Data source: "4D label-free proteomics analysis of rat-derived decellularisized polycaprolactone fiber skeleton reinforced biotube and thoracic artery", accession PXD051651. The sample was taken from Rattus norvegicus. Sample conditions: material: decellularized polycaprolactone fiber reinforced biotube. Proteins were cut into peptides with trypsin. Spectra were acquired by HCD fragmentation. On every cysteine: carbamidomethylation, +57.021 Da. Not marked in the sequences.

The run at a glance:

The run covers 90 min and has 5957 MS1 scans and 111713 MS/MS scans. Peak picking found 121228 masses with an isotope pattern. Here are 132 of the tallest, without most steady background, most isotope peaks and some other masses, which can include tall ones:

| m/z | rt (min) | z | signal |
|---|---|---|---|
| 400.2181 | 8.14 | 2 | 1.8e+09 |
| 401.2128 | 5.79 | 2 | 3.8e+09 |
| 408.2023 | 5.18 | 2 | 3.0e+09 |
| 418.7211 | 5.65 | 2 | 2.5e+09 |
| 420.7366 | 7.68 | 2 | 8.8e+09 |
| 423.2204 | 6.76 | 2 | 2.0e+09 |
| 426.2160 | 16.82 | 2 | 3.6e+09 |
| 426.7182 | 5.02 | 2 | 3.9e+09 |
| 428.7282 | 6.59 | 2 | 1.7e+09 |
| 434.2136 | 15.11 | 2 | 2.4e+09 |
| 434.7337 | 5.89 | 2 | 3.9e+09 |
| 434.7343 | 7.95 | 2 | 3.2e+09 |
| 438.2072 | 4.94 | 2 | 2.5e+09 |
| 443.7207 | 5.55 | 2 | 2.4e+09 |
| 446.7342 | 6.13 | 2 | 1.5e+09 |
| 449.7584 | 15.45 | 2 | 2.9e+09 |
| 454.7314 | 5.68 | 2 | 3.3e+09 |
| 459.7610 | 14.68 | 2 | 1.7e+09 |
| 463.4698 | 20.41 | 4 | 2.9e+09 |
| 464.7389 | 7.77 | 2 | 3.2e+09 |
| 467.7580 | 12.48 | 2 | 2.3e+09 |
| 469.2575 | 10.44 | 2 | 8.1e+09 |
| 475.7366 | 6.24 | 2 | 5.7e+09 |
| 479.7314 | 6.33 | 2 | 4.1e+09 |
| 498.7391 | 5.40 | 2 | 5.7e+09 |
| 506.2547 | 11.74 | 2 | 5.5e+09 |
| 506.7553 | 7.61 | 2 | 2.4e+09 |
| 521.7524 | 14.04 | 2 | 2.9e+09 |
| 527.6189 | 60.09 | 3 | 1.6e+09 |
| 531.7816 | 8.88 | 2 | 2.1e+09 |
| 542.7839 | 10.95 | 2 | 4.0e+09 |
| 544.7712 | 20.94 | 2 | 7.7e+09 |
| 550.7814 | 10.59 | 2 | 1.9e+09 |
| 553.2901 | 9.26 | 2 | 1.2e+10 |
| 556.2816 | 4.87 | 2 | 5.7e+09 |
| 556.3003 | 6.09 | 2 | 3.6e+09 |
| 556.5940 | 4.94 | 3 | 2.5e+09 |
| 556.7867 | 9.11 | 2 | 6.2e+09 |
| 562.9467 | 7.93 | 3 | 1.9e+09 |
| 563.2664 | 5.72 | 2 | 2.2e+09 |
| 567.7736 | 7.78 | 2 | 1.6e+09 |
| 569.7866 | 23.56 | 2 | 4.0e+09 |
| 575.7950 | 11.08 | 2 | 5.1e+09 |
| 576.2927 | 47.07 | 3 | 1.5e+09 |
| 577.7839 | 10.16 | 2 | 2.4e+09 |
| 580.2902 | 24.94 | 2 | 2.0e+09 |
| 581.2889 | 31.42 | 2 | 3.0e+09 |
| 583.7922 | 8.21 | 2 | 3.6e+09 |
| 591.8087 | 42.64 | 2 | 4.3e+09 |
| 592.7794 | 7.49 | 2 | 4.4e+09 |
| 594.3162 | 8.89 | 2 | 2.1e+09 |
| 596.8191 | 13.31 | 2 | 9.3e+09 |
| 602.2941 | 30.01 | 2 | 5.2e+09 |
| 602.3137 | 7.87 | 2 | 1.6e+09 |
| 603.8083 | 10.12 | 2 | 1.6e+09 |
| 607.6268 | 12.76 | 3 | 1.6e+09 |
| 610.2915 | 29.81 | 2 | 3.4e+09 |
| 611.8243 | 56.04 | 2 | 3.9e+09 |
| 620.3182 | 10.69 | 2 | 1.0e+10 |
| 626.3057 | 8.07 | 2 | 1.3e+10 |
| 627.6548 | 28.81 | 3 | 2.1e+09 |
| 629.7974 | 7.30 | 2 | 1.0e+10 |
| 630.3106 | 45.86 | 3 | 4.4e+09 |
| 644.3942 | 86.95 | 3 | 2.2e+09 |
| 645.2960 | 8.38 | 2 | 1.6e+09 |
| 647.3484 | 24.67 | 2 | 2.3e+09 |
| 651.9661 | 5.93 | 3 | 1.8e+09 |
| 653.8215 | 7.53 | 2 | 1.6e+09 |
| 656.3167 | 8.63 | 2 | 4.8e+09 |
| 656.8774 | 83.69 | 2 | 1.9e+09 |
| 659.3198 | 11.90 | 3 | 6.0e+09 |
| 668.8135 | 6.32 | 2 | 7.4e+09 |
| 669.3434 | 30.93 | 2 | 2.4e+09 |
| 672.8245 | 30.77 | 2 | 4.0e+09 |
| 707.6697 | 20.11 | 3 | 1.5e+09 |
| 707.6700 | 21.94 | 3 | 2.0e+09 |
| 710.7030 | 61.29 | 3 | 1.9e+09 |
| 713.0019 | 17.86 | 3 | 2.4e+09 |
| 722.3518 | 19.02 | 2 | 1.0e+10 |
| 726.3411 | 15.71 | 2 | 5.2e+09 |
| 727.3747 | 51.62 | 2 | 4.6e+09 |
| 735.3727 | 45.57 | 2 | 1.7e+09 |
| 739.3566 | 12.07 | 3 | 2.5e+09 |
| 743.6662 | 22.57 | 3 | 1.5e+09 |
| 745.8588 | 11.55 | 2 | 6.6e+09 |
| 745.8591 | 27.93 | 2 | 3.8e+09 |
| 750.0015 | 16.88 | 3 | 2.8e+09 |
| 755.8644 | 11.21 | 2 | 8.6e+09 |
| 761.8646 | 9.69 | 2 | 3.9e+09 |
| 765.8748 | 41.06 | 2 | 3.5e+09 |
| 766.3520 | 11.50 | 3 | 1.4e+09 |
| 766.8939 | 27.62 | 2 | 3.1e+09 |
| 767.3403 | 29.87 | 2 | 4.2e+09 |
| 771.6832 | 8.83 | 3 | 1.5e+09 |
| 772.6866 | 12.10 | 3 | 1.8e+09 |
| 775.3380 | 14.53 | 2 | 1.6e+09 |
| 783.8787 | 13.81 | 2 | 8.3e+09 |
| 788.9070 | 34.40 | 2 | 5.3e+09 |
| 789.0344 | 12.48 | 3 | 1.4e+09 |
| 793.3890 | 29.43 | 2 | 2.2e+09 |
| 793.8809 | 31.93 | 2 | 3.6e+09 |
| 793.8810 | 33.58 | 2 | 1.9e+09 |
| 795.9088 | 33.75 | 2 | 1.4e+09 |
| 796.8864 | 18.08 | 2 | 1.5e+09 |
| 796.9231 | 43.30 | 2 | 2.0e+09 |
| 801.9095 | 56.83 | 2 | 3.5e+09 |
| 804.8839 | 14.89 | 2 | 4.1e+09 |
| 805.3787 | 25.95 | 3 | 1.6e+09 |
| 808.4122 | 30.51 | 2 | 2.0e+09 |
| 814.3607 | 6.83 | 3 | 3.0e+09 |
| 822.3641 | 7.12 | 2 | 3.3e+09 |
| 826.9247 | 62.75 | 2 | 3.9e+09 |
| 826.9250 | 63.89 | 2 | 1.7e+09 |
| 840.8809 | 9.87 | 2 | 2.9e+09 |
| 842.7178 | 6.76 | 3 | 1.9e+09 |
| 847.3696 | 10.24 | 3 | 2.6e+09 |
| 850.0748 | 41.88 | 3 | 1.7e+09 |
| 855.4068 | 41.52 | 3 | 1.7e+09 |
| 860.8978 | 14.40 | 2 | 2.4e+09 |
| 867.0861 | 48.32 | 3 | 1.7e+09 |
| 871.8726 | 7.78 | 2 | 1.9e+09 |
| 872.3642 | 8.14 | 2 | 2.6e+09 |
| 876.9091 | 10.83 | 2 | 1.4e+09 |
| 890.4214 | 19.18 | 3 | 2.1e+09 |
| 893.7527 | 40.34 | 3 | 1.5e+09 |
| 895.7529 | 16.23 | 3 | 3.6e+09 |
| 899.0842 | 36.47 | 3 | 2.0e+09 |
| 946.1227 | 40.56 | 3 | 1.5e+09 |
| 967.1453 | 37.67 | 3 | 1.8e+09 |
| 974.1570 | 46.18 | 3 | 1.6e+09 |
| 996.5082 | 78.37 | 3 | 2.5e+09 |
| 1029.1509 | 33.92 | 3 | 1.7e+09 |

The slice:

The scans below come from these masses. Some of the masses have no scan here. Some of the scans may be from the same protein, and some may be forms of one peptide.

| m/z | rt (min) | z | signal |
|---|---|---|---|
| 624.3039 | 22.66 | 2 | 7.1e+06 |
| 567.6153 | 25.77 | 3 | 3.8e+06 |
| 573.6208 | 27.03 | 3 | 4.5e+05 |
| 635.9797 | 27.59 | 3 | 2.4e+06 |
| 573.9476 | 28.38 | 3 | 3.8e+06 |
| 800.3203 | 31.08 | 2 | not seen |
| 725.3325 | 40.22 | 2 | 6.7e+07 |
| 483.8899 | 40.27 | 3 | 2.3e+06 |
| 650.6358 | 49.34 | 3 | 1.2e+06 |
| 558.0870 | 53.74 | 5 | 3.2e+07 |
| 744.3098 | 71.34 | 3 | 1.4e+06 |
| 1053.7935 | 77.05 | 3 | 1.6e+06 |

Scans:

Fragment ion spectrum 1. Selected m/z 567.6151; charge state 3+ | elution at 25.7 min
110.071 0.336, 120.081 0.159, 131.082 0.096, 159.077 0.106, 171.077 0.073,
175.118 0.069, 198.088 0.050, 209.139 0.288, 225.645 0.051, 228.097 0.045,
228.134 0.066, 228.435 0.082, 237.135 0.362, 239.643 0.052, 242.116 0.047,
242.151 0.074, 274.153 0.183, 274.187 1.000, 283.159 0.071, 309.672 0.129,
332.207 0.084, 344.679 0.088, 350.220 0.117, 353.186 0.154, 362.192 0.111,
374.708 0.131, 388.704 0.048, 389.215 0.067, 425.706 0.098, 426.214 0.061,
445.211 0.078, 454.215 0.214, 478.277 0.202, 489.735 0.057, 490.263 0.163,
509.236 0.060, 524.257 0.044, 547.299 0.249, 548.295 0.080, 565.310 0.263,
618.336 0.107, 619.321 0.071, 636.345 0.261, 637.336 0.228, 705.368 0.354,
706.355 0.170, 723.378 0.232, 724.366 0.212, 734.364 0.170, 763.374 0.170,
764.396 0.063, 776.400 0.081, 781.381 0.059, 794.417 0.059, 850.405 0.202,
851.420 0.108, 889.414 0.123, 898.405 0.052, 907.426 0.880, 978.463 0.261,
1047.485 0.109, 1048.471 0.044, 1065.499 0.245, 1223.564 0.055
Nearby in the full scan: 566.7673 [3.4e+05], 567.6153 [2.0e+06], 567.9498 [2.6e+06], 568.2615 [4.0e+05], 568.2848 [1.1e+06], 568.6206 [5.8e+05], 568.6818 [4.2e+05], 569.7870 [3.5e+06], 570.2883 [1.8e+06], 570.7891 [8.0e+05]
Best match: HVLQSASAGSGS(-h2o)FTDVR
Estimated confidence: tentative, 45%
Competing matches: HVLQSASAGS(-h2o)GSFTDVR [tentative, 40%]; none of these [doubtful, 15%]
Same sequence; the site is what is uncertain.
Ions assigned for the first candidate: 110.07 immonium H | 120.08 immonium F | 131.08 internal SA-CO | 159.08 internal SA | 175.12 y1 | 209.14 a2 | 237.14 b2 | 239.64 b4++ | 242.15 internal LQ | 274.15 b5-H2O++ | 274.19 y2 | 283.16 b5++ | 309.67 b6-H2O++ | 332.21 b3-H2O | 344.68 y6-H2O++ | 350.22 b3 | 353.19 b7-H2O++ | 362.19 b7++ | 388.70 b8-H2O++ | 389.22 y3 | 425.71 y8++ | 445.21 y9-H2O++ | 454.22 y9++ | 478.28 b4 | 489.74 y10++ | 490.26 y4 | 547.30 b5-H2O | 565.31 b5 | 618.34 b6-H2O | 619.32 b6-NH3 | 636.35 b6 | 637.34 y5 | 705.37 b7-H2O | 706.36 y6 | 723.38 b7 | 763.37 y7 | 776.40 b8-H2O | 794.42 b8 | 850.41 y8 | 889.41 y9-H2O | 907.43 y9 | 978.46 y10 | 1047.49 b12-NH3 | 1048.47 y11-NH3 | 1065.50 y11 | 1223.56 y13

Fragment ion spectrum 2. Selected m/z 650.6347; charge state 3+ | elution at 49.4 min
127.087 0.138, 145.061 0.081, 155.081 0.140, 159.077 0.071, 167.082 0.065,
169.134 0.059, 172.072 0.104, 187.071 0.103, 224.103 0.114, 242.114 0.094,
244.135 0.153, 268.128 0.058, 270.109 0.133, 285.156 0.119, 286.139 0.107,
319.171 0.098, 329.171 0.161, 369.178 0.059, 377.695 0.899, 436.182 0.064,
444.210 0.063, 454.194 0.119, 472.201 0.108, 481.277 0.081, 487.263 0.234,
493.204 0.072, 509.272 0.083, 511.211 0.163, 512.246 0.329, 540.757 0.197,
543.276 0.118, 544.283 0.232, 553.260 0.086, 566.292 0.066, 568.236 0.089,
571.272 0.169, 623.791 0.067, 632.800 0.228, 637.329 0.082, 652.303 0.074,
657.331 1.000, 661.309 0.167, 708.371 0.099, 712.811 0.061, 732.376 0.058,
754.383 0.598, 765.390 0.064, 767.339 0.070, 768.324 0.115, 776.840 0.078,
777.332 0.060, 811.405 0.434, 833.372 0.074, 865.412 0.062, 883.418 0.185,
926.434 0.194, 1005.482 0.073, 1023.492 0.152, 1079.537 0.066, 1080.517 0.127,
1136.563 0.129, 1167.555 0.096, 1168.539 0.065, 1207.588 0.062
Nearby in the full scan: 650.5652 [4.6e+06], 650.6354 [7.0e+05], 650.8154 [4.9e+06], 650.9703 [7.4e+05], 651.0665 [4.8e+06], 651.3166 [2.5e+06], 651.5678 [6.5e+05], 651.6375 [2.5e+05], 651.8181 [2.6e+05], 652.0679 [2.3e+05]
Best match: GNLLQCVCTGN(deam)GRGEWK
Estimated confidence: tentative, 60%
Competing matches: none of these [tentative, 40%]
Ions assigned: 172.07 b2 | 268.13 b3-NH3 | 285.16 b3 | 329.17 y5-H2O++ | 444.21 y8-NH3++ | 509.27 b5-NH3 | 623.79 y11-H2O++ | 632.80 y11++ | 712.81 y12++ | 732.38 y6 | 768.32 y13-NH3++ | 776.84 y13++ | 833.37 y14++ | 1005.48 y9

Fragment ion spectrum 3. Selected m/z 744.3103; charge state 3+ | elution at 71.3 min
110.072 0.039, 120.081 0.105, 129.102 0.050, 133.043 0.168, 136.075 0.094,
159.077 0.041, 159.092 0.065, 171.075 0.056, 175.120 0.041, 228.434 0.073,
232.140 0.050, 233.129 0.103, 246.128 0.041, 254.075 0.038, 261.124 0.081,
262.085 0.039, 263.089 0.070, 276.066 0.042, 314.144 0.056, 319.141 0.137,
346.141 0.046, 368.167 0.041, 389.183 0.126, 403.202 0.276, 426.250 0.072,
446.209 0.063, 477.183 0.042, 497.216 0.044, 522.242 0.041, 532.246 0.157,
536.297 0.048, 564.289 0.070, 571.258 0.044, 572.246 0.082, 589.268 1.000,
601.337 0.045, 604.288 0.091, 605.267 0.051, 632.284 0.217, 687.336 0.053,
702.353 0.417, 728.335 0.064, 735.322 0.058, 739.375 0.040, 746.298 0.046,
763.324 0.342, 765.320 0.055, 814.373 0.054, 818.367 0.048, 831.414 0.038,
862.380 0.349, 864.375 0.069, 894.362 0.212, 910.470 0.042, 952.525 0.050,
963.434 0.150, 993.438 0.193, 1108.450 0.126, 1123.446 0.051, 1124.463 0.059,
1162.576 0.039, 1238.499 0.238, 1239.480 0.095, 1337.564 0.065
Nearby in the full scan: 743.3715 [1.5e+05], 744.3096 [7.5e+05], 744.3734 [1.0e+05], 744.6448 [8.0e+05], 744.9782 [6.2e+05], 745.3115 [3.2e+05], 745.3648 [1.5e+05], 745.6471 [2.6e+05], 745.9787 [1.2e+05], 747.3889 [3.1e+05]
Best match: PYQGWMMVDCTCLGEGNGR
Estimated confidence: confident, 99%
Competing matches: none
Ions assigned: 133.04 immonium C(cam) | 136.08 immonium Y | 159.09 immonium W | 175.12 y1 | 232.14 y2 | 233.13 a2 | 261.12 b2 | 262.09 internal CT | 263.09 internal MM | 276.07 internal DC | 346.14 internal MVD | 389.18 b3 | 403.20 y4 | 446.21 b4 | 477.18 internal MMVD | 532.25 y5 | 571.26 y6-H2O | 572.25 y6-NH3 | 589.27 y6 | 604.29 a5 | 632.28 b5 | 702.35 y7 | 746.30 b6-NH3 | 763.32 b6 | 862.38 y8 | 894.36 b7 | 963.43 y9 | 993.44 b8 | 1108.45 b9 | 1123.45 y10 | 1238.50 y11 | 1337.56 y12

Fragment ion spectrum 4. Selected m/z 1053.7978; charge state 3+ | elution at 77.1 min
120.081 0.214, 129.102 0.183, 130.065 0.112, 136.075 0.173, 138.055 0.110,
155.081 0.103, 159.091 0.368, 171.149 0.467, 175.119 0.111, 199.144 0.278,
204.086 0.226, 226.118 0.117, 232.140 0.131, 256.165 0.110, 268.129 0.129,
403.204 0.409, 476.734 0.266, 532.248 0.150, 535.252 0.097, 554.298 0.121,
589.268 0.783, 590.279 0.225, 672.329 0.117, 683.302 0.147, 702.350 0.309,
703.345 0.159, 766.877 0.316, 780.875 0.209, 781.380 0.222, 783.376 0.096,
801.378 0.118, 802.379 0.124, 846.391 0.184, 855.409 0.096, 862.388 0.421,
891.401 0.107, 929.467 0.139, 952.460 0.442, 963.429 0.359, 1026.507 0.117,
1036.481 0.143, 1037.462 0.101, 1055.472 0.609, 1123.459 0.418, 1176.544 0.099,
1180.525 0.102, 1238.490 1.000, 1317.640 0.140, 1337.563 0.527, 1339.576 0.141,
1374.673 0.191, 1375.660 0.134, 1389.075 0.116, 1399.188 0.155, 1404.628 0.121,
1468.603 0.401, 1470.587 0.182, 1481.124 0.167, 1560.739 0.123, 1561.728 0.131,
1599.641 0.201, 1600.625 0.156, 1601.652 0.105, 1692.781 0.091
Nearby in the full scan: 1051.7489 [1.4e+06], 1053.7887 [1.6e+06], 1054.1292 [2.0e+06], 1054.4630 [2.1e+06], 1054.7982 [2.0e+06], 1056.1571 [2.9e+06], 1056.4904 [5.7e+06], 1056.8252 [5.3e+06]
Compared with scan 3, the neutral mass is about 928.46 Da heavier. The peaks in common include scan 3's y5, y6, y7, y8, y9, y10, y11 and y12. Shifted by that mass: that scan's b3 to 1317.64 (b11 here), b4 to 1374.67 (b12 here), b5 to 1560.74 (b13 here).
Best match: VVGETWEKPYQGWMMVDCTCLGEGNGR
Estimated confidence: confident, 99%
Competing matches: none
Ions assigned: 136.08 immonium Y | 159.09 immonium W | 171.15 a2 | 175.12 y1 | 199.14 b2 | 232.14 y2 | 256.17 b3 | 403.20 y4 | 532.25 y5 | 589.27 y6 | 672.33 b6 | 702.35 y7 | 780.88 b13++ | 781.38 b13++ isotope | 783.38 b7-H2O | 801.38 b7 | 846.39 b14++ | 862.39 y8 | 929.47 b8 | 952.46 b16-H2O++ | 963.43 y9 | 1123.46 y10 | 1238.49 y11 | 1317.64 b11 | 1337.56 y12 | 1374.67 b12 | 1468.60 y13 | 1481.12 y25++ | 1560.74 b13 | 1599.64 y14

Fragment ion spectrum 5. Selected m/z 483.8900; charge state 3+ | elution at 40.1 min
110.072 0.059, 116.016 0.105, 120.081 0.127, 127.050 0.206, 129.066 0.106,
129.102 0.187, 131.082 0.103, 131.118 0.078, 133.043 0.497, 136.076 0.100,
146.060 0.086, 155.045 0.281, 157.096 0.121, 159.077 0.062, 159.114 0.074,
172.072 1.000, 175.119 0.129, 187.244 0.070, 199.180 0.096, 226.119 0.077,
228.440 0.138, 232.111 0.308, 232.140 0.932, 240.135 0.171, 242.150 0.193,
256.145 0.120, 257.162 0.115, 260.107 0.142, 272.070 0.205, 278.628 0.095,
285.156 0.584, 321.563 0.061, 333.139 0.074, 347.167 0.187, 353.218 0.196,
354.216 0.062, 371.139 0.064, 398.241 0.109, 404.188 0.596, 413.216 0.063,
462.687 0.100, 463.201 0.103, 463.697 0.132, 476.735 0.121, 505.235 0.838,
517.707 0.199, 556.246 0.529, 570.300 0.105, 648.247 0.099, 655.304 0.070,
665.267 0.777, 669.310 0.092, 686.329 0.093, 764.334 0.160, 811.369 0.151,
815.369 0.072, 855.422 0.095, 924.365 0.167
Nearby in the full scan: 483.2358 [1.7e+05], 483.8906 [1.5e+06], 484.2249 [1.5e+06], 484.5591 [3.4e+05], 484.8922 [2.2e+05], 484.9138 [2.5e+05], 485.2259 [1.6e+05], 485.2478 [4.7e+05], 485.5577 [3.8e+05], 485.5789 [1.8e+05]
Best match: GNLLQCVCTGN(deam)GR
Estimated confidence: confident, 99%
Competing matches: none
Ions assigned: 131.08 internal TG-CO | 133.04 immonium C(cam) | 155.05 b2-NH3 | 159.08 internal TG | 172.07 b2 | 175.12 y1 | 232.11 internal CV-CO | 232.14 y2 | 242.15 internal LQ | 257.16 a3 | 260.11 internal CV | 285.16 b3 | 333.14 y6++ | 347.17 y3 | 398.24 b4 | 404.19 y4 | 462.69 y8++ | 505.24 y5 | 517.71 y9-H2O++ | 648.25 y6-NH3 | 665.27 y6 | 686.33 b6 | 764.33 y7 | 924.37 y8

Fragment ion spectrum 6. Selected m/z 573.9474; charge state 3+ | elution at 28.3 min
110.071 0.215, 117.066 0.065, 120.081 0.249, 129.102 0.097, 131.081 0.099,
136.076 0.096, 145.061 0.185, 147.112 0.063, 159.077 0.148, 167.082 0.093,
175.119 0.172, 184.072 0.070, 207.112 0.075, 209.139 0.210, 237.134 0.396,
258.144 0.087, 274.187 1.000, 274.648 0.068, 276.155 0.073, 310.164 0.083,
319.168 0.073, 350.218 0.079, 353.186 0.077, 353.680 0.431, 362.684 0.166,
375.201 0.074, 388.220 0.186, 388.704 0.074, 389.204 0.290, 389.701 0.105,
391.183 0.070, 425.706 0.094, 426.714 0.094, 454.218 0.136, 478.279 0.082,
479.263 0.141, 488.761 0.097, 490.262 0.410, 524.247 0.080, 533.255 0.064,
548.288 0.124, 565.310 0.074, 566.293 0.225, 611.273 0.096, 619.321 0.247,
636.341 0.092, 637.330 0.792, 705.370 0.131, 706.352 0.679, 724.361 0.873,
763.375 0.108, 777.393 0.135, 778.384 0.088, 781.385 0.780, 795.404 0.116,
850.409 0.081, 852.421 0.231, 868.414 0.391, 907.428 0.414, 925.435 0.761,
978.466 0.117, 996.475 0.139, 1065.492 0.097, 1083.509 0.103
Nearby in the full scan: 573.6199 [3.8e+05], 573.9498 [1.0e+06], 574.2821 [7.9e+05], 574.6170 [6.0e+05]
Best match: HVLQ(deam)SASAGSGSFTDVR
Estimated confidence: fairly confident, 85%
Competing matches: none of these [doubtful, 15%]
Ions assigned: 110.07 immonium H | 117.07 internal GS-CO | 120.08 immonium F | 131.08 internal SA-CO | 145.06 internal GS | 159.08 internal SA | 175.12 y1 | 209.14 a2 | 237.13 b2 | 274.19 y2 | 274.65 b5-H2O++ | 310.16 b6-H2O++ | 319.17 b6++ | 350.22 b3 | 353.68 b7-H2O++ | 362.68 b7++ | 425.71 y8-H2O++ | 426.71 b9++ | 454.22 y9-H2O++ | 479.26 b4 | 490.26 y4 | 533.26 b12-H2O++ | 566.29 b5 | 619.32 b6-H2O | 637.33 b6 | 706.35 b7-H2O | 724.36 b7 | 763.38 y7-H2O | 777.39 b8-H2O | 781.39 y7 | 795.40 b8 | 850.41 y8-H2O | 852.42 b9 | 868.41 y8 | 907.43 y9-H2O | 925.44 y9 | 978.47 b11-H2O | 996.48 b11 | 1065.49 b12-H2O | 1083.51 b12

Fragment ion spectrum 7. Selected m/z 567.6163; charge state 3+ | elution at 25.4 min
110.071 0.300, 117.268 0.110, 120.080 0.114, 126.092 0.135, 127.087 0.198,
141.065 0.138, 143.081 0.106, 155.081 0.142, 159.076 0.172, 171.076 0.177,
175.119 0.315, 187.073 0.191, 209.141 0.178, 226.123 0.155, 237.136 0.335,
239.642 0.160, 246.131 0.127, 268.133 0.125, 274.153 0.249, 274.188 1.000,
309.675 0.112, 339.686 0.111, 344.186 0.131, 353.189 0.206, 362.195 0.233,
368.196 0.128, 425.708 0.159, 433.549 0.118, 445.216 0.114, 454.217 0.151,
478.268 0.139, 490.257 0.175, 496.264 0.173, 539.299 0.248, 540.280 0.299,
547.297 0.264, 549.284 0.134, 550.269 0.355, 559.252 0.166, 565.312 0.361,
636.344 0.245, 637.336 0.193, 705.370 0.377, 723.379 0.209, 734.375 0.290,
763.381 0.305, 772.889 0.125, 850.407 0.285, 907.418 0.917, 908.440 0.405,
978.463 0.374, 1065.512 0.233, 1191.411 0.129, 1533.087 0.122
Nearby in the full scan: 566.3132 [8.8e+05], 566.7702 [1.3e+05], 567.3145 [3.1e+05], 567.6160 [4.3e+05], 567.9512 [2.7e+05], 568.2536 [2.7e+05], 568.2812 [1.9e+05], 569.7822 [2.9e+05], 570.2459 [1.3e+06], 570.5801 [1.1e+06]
Compared with scan 6, this peptide measures about 18.99 Da lighter. Shared peaks include that scan's b2, y1, y2 and y4.
Best match: HVLQSASAGSGS(-h2o)FTDVR
Estimated confidence: leaning, 80%
Competing matches: none of these [doubtful, 20%]
Ions assigned: 110.07 immonium H | 120.08 immonium F | 141.07 internal SA-H2O | 159.08 internal SA | 175.12 y1 | 209.14 a2 | 237.14 b2 | 239.64 b4++ | 274.15 b5-H2O++ | 274.19 y2 | 309.68 b6-H2O++ | 353.19 b7-H2O++ | 362.20 b7++ | 425.71 y8++ | 445.22 y9-H2O++ | 454.22 y9++ | 490.26 y4 | 547.30 b5-H2O | 565.31 b5 | 636.34 b6 | 637.34 y5 | 705.37 b7-H2O | 723.38 b7 | 763.38 y7 | 850.41 y8 | 907.42 y9 | 978.46 y10 | 1065.51 y11

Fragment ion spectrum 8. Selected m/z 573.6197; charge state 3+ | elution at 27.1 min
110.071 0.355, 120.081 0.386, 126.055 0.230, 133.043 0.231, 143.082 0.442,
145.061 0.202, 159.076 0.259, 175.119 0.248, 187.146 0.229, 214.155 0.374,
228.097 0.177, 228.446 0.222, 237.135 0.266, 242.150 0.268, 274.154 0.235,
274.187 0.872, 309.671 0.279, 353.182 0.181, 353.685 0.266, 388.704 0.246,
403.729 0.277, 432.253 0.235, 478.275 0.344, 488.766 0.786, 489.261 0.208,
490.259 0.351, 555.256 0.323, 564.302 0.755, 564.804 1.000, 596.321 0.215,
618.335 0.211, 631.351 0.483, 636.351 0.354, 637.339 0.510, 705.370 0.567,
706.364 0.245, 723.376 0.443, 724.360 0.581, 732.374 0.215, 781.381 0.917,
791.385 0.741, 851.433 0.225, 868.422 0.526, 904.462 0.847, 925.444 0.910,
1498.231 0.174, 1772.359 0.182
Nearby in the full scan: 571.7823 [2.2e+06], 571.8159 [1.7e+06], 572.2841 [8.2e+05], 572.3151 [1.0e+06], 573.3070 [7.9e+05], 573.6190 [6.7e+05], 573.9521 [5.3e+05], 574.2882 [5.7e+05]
Relative to scan 6, this peptide measures about 0.98 Da lighter. Shared peaks include scan 6's b2, y1, y2, y4, y7, y8 and y9. Shifted by that mass: that scan's b4 to 478.28, b6 to 636.35, b7 to 723.38, b9 to 851.43.
Best match: HVLQSASAGSGSFTDVR
Estimated confidence: confident, 99%
Competing matches: none
Ions assigned: 110.07 immonium H | 120.08 immonium F | 145.06 internal GS | 159.08 internal SA | 175.12 y1 | 214.16 internal LQ-CO | 237.14 b2 | 242.15 internal LQ | 274.15 b5-H2O++ | 274.19 y2 | 309.67 b6-H2O++ | 353.18 b7-H2O++ | 353.69 b7-NH3++ | 388.70 b8-H2O++ | 478.28 b4 | 490.26 y4 | 618.34 b6-H2O | 636.35 b6 | 637.34 y5 | 705.37 b7-H2O | 723.38 b7 | 724.36 y6 | 781.38 y7 | 791.39 y16++ | 851.43 b9 | 868.42 y8 | 925.44 y9

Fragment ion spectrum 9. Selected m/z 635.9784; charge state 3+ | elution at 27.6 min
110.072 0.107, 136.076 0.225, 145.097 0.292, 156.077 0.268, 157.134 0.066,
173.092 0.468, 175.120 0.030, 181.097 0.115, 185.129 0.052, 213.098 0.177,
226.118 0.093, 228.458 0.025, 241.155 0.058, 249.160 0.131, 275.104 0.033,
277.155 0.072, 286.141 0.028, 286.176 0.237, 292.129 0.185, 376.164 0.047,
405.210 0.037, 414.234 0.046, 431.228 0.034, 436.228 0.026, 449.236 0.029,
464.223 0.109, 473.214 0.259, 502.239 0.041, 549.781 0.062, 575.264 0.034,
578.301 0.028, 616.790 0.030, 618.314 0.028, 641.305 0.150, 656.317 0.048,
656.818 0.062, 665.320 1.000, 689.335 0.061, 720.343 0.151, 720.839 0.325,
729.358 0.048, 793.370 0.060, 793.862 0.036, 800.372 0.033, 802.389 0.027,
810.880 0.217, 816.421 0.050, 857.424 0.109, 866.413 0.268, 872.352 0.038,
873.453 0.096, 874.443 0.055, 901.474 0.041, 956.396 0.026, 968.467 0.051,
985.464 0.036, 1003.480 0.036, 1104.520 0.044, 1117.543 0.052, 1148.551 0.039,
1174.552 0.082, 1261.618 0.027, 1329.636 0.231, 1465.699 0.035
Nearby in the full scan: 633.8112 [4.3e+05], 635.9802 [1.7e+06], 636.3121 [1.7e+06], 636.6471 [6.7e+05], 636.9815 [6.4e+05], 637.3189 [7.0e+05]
Best match: TAIYQPQTHPQPAPYGH
Estimated confidence: confident, 99%
Competing matches: none
Ions assigned: 110.07 immonium H | 136.08 immonium Y | 145.10 a2 | 156.08 y1 | 157.13 internal AI-CO | 173.09 b2 | 185.13 internal AI | 213.10 y2 | 226.12 internal QP | 249.16 internal IY-CO | 277.16 internal IY | 286.18 b3 | 292.13 internal YQ | 376.16 y3 | 405.21 internal IYQ | 431.23 b4-H2O | 449.24 b4 | 464.22 internal PQTH | 473.21 y4 | 502.24 y9++ | 616.79 y11++ | 641.31 y6 | 656.32 y12-H2O++ | 656.82 y12-H2O++ isotope | 665.32 y12++ | 689.34 internal PQTHPQ | 720.34 y13-H2O++ | 720.84 y13-NH3++ | 729.36 y13++ | 810.88 y14++ | 866.41 y8 | 1003.48 y9 | 1104.52 y10 | 1329.64 y12

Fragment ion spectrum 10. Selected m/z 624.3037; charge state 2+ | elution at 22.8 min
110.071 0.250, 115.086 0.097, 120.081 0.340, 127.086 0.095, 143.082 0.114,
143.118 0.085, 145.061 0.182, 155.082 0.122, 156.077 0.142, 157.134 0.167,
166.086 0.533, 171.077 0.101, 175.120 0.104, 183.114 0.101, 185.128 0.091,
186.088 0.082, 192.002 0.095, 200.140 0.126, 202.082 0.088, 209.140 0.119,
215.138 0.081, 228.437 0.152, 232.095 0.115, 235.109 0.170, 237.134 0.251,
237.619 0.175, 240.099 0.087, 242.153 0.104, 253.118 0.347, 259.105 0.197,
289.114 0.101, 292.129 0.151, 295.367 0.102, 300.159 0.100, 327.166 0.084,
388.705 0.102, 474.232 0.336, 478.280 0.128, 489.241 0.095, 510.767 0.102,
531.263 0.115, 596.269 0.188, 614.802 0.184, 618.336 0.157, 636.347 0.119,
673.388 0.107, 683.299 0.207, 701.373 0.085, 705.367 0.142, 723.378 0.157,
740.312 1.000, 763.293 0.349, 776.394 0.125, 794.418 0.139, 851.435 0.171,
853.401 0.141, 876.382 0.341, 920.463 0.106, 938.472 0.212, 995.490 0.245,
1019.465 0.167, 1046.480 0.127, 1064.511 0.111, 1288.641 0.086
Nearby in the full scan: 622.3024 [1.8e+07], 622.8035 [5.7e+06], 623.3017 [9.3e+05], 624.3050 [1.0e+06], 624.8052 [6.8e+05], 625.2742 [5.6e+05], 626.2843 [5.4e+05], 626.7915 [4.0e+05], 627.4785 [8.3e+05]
Against scan 8, the neutral mass is about 471.24 Da lighter. Recurring here: that scan's b2, b4, b6, b7 and b9. Moved by the same mass: that scan's y6 to 253.12 (y2 here).
Best match: HVLQSASAGSGSF
Estimated confidence: confident, 99%
Competing matches: none
Ions assigned: 110.07 immonium H | 120.08 immonium F | 145.06 internal GS | 166.09 y1 | 202.08 internal GSG | 209.14 a2 | 232.10 internal SGS | 235.11 y2-H2O | 237.13 b2 | 253.12 y2 | 289.11 internal GSGS | 292.13 y3-H2O | 388.71 b8-H2O++ | 478.28 b4 | 489.24 b11-H2O++ | 618.34 b6-H2O | 636.35 b6 | 683.30 y8 | 705.37 b7-H2O | 723.38 b7 | 794.42 b8 | 851.44 b9 | 920.46 b10-H2O | 938.47 b10 | 995.49 b11 | 1064.51 b12-H2O

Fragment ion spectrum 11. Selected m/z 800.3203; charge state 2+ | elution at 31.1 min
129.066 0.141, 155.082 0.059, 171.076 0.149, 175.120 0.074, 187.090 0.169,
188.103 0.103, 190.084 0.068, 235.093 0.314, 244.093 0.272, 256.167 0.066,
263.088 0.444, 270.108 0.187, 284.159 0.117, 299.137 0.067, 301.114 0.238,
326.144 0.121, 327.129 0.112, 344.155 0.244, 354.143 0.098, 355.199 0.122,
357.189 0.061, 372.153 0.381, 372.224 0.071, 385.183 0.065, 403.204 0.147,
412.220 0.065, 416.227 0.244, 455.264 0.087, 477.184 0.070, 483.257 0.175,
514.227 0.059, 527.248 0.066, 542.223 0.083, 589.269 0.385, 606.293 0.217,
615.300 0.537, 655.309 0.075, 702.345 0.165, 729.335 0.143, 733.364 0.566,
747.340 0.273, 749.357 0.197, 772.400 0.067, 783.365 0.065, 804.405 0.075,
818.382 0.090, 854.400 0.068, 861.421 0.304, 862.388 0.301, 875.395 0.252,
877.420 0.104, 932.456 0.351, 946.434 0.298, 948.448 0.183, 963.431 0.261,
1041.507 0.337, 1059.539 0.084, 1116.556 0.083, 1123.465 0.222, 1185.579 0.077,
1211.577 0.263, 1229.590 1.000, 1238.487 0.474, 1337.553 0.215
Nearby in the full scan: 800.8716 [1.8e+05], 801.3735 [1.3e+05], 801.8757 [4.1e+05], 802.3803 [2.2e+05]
Compared with scan 3, the neutral mass is about 631.28 Da lighter. The peaks in common include scan 3's y4, y6, y7, y8, y9, y10, y11 and y12.
Best match: MMVDCTCLGEGNGR
Estimated confidence: confident, 99%
Competing matches: none
Ions assigned: 175.12 y1 | 235.09 a2 | 244.09 internal GEG | 263.09 b2 | 301.11 internal EGN | 403.20 y4 | 477.18 b4 | 589.27 y6 | 702.35 y7 | 862.39 y8 | 963.43 y9 | 1123.47 y10 | 1238.49 y11 | 1337.55 y12

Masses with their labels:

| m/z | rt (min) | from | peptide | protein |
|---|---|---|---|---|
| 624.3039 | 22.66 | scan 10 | HVLQSASAGSGSF | Fn1 |
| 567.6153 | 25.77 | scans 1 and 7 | HVLQSASAGSGS(-h2o)FTDVR (uncertain) | Fn1, if the peptide is right |
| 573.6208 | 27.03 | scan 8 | HVLQSASAGSGSFTDVR | Fn1 |
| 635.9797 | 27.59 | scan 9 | TAIYQPQTHPQPAPYGH | Fn1 |
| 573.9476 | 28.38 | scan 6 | HVLQ(deam)SASAGSGSFTDVR | Fn1 |
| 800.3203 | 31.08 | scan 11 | MMVDCTCLGEGNGR | Fn1 |
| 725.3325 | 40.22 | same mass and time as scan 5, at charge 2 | GNLLQCVCTGN(deam)GR | Fn1 |
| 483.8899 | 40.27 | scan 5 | GNLLQCVCTGN(deam)GR | Fn1 |
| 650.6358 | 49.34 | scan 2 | GNLLQCVCTGN(deam)GRGEWK (uncertain) | Fn1, if the peptide is right |
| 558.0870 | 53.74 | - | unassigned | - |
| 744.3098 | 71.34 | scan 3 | PYQGWMMVDCTCLGEGNGR | Fn1 |
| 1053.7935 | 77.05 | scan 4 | VVGETWEKPYQGWMMVDCTCLGEGNGR | Fn1 |

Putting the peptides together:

- Scans 1, 3, 4, 5, 6, 8, 9, 10 and 11: 7 peptides of Fibronectin (Fn1, P04937). These scans cover residues 197-223, 254-266 and 274-307 of its 2477 residues. Scans 2 and 7 may belong here too.